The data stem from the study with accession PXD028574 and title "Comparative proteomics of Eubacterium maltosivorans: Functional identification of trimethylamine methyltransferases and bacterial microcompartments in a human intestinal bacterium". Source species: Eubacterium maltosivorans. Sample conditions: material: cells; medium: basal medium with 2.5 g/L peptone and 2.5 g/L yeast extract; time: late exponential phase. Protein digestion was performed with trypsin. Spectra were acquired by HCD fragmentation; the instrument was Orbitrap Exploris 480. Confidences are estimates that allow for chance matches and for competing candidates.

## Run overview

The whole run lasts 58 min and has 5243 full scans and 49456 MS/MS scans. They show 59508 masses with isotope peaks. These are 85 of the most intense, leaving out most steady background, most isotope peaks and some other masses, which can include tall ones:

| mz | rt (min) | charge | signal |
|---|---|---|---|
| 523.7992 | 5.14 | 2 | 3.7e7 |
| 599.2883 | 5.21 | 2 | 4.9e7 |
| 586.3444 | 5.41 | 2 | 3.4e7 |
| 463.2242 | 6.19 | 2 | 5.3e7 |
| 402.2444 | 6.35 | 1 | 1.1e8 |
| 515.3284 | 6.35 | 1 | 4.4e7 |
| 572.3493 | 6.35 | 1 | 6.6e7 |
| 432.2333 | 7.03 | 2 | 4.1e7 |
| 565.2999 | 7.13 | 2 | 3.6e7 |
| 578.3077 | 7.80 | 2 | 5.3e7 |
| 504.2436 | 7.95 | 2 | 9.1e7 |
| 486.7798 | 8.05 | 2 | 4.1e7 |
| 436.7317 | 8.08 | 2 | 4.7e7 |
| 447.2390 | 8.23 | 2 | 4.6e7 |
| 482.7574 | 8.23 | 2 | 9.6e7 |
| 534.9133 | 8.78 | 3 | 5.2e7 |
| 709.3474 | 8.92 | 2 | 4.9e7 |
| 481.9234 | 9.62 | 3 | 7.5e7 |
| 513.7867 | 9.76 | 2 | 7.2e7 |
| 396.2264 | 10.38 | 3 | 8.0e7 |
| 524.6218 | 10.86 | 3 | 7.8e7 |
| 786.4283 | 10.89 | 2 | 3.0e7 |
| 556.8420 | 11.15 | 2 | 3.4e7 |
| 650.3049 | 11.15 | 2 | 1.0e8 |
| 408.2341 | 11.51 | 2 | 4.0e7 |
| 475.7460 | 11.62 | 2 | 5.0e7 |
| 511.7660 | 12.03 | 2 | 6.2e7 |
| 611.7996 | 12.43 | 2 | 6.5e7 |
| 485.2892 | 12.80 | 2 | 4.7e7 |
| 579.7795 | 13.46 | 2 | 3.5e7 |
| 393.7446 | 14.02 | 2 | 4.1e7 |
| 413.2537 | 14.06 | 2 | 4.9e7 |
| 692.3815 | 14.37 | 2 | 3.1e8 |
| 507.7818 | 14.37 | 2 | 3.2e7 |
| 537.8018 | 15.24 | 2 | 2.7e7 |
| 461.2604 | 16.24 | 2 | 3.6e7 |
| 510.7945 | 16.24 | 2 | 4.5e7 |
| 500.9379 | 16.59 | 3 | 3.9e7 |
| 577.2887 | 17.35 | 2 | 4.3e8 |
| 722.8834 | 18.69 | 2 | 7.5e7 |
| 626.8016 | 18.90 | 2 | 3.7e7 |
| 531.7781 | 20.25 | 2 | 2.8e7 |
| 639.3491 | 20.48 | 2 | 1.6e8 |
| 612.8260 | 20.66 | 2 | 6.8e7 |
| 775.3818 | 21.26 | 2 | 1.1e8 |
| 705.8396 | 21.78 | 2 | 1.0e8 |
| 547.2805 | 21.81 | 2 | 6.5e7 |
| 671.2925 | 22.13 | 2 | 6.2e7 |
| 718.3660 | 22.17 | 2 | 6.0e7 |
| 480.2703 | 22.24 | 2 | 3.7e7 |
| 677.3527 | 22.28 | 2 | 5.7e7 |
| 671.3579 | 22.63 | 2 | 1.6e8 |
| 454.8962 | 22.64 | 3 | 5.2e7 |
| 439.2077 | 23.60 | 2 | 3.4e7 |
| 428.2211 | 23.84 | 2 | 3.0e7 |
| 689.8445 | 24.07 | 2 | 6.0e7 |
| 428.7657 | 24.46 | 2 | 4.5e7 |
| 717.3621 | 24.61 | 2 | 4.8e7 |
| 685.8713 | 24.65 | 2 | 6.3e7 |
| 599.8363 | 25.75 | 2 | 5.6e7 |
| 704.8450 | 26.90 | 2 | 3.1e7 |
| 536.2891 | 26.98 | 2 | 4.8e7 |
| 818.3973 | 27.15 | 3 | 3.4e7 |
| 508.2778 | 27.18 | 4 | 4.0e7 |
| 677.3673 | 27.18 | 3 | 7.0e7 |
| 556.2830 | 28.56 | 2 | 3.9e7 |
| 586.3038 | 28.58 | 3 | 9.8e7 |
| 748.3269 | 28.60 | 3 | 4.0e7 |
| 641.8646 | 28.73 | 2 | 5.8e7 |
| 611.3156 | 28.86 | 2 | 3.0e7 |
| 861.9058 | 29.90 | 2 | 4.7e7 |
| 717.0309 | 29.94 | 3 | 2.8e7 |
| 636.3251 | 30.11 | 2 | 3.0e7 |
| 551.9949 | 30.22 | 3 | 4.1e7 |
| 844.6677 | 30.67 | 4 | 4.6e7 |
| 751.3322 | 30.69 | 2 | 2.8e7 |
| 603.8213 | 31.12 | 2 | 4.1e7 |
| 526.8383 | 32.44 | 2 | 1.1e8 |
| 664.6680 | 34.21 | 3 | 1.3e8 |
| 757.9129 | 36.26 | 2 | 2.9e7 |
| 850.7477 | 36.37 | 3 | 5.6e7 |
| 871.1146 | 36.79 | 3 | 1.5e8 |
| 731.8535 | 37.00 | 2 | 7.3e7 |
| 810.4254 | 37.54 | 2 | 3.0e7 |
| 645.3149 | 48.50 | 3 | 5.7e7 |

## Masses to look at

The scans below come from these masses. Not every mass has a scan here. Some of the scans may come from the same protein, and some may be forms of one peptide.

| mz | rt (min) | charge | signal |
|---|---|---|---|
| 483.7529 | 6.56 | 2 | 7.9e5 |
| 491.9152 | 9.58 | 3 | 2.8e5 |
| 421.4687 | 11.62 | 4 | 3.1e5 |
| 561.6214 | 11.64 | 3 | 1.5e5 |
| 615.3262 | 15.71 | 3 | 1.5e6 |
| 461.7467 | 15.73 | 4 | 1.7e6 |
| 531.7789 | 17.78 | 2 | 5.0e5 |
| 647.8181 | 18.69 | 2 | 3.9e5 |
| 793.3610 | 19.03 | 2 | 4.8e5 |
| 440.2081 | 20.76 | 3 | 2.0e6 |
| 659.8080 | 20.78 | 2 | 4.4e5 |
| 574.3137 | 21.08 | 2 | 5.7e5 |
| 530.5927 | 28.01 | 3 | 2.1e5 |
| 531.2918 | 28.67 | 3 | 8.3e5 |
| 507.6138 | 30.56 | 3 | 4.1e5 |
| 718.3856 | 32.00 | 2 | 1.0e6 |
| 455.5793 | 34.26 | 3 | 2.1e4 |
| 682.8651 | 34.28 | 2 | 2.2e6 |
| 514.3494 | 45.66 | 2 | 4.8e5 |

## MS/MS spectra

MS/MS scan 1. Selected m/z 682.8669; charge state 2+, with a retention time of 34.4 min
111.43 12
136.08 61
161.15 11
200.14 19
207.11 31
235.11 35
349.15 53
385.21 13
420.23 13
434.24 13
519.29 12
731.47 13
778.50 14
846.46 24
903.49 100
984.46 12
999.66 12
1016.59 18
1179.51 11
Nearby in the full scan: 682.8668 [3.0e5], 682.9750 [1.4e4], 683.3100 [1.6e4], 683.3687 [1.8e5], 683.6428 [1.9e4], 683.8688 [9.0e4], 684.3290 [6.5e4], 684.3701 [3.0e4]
Fragment assignments:
136.08,Imm-Y
207.11,a2
235.11,b2
349.15,b3
385.21,internal IGDV
420.23,y4
519.29,y5
903.49,y9
1016.59,y10
Possible sequences:
1. YANIGDVIVCAVK, strong, 90%
From: Large ribosomal subunit protein uL14 (rplN, A0A4P9C879)

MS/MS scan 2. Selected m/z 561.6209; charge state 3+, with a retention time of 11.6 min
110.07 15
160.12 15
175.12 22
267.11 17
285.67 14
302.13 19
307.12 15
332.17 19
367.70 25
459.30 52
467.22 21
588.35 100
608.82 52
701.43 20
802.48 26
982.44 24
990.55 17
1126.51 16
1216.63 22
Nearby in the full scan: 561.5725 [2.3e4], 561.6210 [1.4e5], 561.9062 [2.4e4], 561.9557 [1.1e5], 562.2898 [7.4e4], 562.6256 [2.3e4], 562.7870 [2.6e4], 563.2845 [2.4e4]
Fragment assignments:
110.07,Imm-H
175.12,y1
267.11,internal EH
285.67,y5-H2O++
459.30,y4
467.22,b4
588.35,y5
608.82,y11++
701.43,y6
802.48,y7
982.44,b9
990.55,y9
1216.63,y11
Possible sequences:
1. VTEHPEGMTIEGVKR, very strong, 99%
From: 3-phosphoshikimate 1-carboxyvinyltransferase (aroA, A0A4P9CBH4)

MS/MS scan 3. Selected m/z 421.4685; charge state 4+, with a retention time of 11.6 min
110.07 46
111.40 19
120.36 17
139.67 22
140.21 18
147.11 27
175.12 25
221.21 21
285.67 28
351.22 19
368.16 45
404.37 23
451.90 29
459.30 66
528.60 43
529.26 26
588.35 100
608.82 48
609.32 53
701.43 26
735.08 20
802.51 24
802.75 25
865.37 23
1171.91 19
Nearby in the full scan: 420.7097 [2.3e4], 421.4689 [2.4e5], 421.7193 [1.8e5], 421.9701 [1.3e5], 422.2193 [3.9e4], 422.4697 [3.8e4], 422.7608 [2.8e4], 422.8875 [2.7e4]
Same neutral mass as scan 2, in a different charge state and at about the same time. Shared peaks include scan 2's y1, y4, y5, y6 and y11++.
Fragment assignments:
110.07,Imm-H
175.12,y1
285.67,y5-H2O++
351.22,y6++
368.16,internal TEH
451.90,y12+++
459.30,y4
528.60,y14+++
588.35,y5
608.82,y11++
609.32,y11++ iso1
701.43,y6
Possible sequences:
1. VTEHPEGMTIEGVKR, very strong, 99%
From: 3-phosphoshikimate 1-carboxyvinyltransferase (aroA, A0A4P9CBH4)

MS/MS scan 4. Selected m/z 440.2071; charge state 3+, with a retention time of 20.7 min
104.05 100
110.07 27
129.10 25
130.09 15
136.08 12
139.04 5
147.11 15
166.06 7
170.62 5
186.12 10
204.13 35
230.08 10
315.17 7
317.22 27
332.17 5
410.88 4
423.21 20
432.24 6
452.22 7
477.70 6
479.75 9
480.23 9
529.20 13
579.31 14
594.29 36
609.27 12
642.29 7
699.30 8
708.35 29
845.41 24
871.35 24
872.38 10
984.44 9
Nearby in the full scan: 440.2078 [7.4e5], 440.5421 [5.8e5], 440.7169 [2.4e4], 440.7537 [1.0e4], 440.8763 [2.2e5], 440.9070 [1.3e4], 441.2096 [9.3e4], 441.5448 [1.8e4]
Fragment assignments:
104.05,Imm-M
110.07,Imm-H
129.10,y1-H2O
130.09,y1-NH3
147.11,y1
186.12,y2-H2O
204.13,y2
230.08,internal GGD
317.22,y3
423.21,y7++
432.24,y4
479.75,y8++
529.20,internal HEFD
579.31,y5
594.29,y11++
708.35,y6
845.41,y7
Possible sequences:
1. MGGDIHEFDLGK, very strong, 99%
From: 3-phosphoshikimate 1-carboxyvinyltransferase (aroA, A0A4P9CBH4)

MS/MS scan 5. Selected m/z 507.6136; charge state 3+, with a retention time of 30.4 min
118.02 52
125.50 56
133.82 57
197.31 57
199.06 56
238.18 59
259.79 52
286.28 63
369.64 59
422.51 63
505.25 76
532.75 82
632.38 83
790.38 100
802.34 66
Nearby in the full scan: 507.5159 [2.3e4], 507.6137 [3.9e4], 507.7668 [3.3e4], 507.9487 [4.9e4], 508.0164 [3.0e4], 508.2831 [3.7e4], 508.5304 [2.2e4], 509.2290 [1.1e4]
Fragment assignments:
505.25,b4
632.38,y6
790.38,b7
Possible sequences:
1. RYANIGDVIVCAVK, weak, 60%
From: Large ribosomal subunit protein uL14 (rplN, A0A4P9C879), if the peptide is right

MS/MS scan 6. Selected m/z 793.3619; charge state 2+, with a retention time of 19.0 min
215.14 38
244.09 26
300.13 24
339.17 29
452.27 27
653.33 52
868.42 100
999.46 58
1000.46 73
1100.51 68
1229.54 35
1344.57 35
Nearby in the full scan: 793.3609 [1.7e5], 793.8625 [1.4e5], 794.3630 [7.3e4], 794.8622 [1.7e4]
Fragment assignments:
215.14,a2
244.09,internal NE
339.17,b3-H2O
653.33,y5
868.42,y7
999.46,y8
1000.46,y8 iso1
1100.51,y9
1229.54,y10
Possible sequences:
1. ELNETMSQSDYIR, strong, 90%
From: Serine protease (CPZ25_006920, A0A4P9CAU1)

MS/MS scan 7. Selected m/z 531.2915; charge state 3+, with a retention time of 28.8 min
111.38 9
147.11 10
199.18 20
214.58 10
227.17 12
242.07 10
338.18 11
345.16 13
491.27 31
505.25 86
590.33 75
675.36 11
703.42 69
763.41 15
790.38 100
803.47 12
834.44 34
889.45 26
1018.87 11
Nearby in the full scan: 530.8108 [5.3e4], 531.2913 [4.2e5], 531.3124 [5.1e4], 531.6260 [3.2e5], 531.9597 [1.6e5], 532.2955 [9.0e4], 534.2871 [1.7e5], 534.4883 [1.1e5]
Fragment assignments:
147.11,y1
338.18,b6++
345.16,internal VC[Propionamide]A
491.27,y4
505.25,b4
590.33,y5
675.36,b6
703.42,y6
790.38,b7
889.45,b8
Possible sequences:
1. RYANIGDVIVC[Propionamide]AVK, moderate, 70%
From: Large ribosomal subunit protein uL14 (rplN, A0A4P9C879), if the peptide is right

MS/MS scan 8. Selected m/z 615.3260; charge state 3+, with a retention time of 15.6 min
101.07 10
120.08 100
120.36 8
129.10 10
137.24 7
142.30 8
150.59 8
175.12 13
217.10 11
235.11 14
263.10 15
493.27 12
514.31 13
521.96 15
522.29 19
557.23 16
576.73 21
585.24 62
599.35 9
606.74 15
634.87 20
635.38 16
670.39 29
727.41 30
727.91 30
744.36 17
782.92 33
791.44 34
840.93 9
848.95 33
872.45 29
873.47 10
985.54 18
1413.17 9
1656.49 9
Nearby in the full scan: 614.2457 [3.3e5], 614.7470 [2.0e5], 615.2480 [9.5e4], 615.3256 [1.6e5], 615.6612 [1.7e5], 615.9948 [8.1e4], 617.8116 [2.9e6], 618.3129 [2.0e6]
Fragment assignments:
101.07,Imm-Q
120.08,Imm-F
175.12,y1
235.11,a2
263.10,b2
493.27,y8++
514.31,y4
599.35,y10++
634.87,y11++
670.39,y12++
727.41,y13++
727.91,y13++ iso1
744.36,y6
782.92,y14-NH3++
791.44,y14++
848.95,y15++
872.45,y7
985.54,y8
Possible sequences:
1. FDQNAAVLIKDDKNPR, very strong, 99%
From: Large ribosomal subunit protein uL14 (rplN, A0A4P9C879)

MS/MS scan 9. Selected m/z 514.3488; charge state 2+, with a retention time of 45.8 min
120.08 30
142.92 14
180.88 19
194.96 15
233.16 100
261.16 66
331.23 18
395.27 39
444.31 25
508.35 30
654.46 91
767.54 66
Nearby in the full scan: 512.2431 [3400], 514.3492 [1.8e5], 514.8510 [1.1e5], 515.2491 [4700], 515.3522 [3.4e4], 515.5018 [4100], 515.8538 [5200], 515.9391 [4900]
Fragment assignments:
120.08,Imm-F
233.16,a2
261.16,b2
395.27,internal PLLA
444.31,y4
508.35,internal PLLAL
654.46,y6
767.54,y7
Possible sequences:
1. FIIPLLALK, very strong, 99%
From: 3-phosphoshikimate 1-carboxyvinyltransferase (aroA, A0A4P9CBH4)

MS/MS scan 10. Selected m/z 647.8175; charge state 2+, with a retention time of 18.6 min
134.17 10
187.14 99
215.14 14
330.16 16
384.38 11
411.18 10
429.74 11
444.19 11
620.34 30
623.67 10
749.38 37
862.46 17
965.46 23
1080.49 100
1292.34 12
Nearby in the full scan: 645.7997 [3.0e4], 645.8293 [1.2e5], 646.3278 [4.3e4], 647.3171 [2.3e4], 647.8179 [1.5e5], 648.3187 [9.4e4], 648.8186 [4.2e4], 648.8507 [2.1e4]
Fragment assignments:
187.14,a2
215.14,b2
330.16,b3
620.34,y6
749.38,y7
862.46,y8
965.46,y9
1080.49,y10
Possible sequences:
1. TIDCIESGSTLR, strong, 90%
From: 3-phosphoshikimate 1-carboxyvinyltransferase (aroA, A0A4P9CBH4)

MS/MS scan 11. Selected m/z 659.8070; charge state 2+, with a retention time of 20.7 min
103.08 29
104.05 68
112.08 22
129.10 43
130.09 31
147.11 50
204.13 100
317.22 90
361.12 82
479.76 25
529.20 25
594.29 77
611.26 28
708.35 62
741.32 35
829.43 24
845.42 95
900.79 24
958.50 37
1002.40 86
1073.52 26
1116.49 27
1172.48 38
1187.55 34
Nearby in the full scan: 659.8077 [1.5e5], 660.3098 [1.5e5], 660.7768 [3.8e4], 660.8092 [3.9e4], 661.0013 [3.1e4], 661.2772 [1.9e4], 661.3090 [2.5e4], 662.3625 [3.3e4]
The same neutral mass as scan 4, in a different charge state and at about the same time. Shared peaks include that scan's y1, y2, y3, y6, y7, y8++ and y11++.
Fragment assignments:
104.05,Imm-M
129.10,y1-H2O
130.09,y1-NH3
147.11,y1
204.13,y2
317.22,y3
361.12,b4
479.76,y8++
529.20,internal HEFD
594.29,y11++
611.26,b6
708.35,y6
845.42,y7
958.50,y8
1002.40,b9
1073.52,y9
1187.55,y11
Possible sequences:
1. MGGDIHEFDLGK, very strong, 99%
From: 3-phosphoshikimate 1-carboxyvinyltransferase (aroA, A0A4P9CBH4)

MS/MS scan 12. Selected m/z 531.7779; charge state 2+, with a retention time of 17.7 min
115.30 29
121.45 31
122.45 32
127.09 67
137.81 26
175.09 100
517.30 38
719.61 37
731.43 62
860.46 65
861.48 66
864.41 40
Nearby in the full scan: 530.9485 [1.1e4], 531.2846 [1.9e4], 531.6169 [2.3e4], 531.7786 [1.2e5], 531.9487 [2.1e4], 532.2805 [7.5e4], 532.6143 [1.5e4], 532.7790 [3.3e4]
Fragment assignments:
175.09,a2
517.30,y5
731.43,y7
860.46,y8
Possible sequences:
1. AMETLGAEIK, strong, 90%
From: 3-phosphoshikimate 1-carboxyvinyltransferase (aroA, A0A4P9CBH4)

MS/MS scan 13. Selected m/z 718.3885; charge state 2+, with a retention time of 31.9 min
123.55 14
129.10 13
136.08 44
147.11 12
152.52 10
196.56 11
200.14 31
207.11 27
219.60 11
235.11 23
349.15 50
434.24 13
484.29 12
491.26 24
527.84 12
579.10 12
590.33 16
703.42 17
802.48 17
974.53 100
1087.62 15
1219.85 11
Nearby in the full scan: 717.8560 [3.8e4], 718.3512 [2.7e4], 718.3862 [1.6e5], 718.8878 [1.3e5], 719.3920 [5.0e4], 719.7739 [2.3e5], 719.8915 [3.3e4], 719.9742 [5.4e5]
Fragment assignments:
129.10,y1-H2O
136.08,Imm-Y
147.11,y1
207.11,a2
235.11,b2
349.15,b3
491.26,y4
590.33,y5
703.42,y6
802.48,y7
974.53,y9
1087.62,y10
Possible sequences:
1. YANIGDVIVC[Propionamide]AVK, weak, 40%
From: Large ribosomal subunit protein uL14 (rplN, A0A4P9C879), if the peptide is right

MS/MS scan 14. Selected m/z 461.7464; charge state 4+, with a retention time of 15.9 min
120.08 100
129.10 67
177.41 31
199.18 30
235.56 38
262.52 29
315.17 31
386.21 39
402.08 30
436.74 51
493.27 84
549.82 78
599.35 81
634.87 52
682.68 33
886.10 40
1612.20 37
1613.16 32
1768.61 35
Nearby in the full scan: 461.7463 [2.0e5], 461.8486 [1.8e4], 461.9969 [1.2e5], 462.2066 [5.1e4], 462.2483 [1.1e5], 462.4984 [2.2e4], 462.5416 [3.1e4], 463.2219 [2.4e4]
The same neutral mass as scan 8, at another charge and at about the same time. Shared peaks include that scan's y8++, y10++ and y11++.
Fragment assignments:
120.08,Imm-F
315.17,y5++
386.21,y3
436.74,y7++
493.27,y8++
549.82,y9++
599.35,y10++
634.87,y11++
Possible sequences:
1. FDQNAAVLIKDDKNPR, strong, 90%
From: Large ribosomal subunit protein uL14 (rplN, A0A4P9C879)

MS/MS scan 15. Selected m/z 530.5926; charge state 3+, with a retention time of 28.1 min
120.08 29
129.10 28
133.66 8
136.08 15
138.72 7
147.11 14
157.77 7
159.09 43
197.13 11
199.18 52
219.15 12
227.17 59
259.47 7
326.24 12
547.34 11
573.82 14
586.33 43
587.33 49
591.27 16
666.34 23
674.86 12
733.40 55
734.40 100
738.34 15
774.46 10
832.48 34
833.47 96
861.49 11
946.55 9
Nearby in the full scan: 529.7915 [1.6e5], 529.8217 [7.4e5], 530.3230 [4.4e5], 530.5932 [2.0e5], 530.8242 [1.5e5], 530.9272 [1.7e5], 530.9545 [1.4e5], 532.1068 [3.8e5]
Fragment assignments:
120.08,Imm-F
129.10,y1-H2O
136.08,Imm-Y
147.11,y1
159.09,Imm-W
591.27,b5
666.34,y5
738.34,b6
Possible sequences:
1. KSYPDFWEDFKK, moderate, 80%
From: 3-phosphoshikimate 1-carboxyvinyltransferase (aroA, A0A4P9CBH4), if the peptide is right

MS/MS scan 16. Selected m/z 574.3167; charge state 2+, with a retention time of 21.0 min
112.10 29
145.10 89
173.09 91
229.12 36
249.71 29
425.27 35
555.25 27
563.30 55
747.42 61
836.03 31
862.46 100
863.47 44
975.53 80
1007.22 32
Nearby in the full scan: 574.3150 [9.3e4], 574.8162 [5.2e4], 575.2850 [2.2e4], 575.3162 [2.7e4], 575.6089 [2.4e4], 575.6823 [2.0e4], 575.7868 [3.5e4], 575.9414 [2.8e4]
Fragment assignments:
145.10,a2
173.09,b2
229.12,internal ID
563.30,y5
747.42,y7
862.46,y8
975.53,y9
Possible sequences:
1. TAIDAIELSSK, strong, 90%
From: Serine protease (CPZ25_006920, A0A4P9CAU1)

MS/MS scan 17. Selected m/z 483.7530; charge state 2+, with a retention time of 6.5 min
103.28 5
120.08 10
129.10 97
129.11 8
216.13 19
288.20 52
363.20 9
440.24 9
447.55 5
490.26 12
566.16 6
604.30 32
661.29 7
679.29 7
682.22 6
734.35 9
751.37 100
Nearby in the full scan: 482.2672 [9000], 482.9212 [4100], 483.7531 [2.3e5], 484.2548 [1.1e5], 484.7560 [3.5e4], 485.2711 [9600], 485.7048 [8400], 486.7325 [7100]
Fragment assignments:
120.08,Imm-F
129.11,Imm-R
216.13,b2
288.20,y2
363.20,b3
440.24,y7++
490.26,y4
604.30,y5
661.29,b6-H2O
734.35,y6-NH3
751.37,y6
Possible sequences:
1. SKFNSDIR, very strong, 99%
From: Serine protease (CPZ25_006920, A0A4P9CAU1)

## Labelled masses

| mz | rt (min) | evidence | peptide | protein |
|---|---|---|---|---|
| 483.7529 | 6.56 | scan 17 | SKFNSDIR | Serine protease (A0A4P9CAU1) |
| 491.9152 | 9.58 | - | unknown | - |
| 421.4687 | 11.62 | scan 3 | VTEHPEGMTIEGVKR | aroA |
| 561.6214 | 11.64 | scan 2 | VTEHPEGMTIEGVKR | aroA |
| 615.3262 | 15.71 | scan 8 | FDQNAAVLIKDDKNPR | rplN |
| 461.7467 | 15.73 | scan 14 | FDQNAAVLIKDDKNPR | rplN |
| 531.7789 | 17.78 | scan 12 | AMETLGAEIK | aroA |
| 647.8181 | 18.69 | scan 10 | TIDCIESGSTLR | aroA |
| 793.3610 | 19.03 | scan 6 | ELNETMSQSDYIR | Serine protease (A0A4P9CAU1) |
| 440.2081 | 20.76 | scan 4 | MGGDIHEFDLGK | aroA |
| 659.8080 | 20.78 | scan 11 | MGGDIHEFDLGK | aroA |
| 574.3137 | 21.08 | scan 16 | TAIDAIELSSK | Serine protease (A0A4P9CAU1) |
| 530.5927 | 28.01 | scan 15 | KSYPDFWEDFKK (uncertain) | aroA, if the peptide is right |
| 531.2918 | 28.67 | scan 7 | RYANIGDVIVC[Propionamide]AVK (uncertain) | rplN, if the peptide is right |
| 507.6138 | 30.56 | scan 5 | RYANIGDVIVCAVK (uncertain) | rplN, if the peptide is right |
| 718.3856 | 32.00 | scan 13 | YANIGDVIVC[Propionamide]AVK (only a guess) | rplN, if the peptide is right |
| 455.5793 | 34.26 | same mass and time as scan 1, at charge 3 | YANIGDVIVCAVK | rplN |
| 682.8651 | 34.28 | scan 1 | YANIGDVIVCAVK | rplN |
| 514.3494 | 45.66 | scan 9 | FIIPLLALK | aroA |

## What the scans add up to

- Scans 1, 8 and 14: 2 peptides of Large ribosomal subunit protein uL14 (rplN, A0A4P9C879). These scans cover residues 32-44 and 79-94 of its 122 residues. Scans 5, 7 and 13 may belong here too.
- Scans 2, 3, 4, 9, 10, 11 and 12: 5 peptides of 3-phosphoshikimate 1-carboxyvinyltransferase (aroA, A0A4P9CBH4). These scans cover residues 55-64, 89-109, 357-371 and 422-433 of its 433 residues. Scan 15 may belong here too.
- Scans 6, 16 and 17: 3 peptides of Serine protease (CPZ25_006920, A0A4P9CAU1). These scans cover residues 10-22, 101-108 and 187-197 of its 296 residues.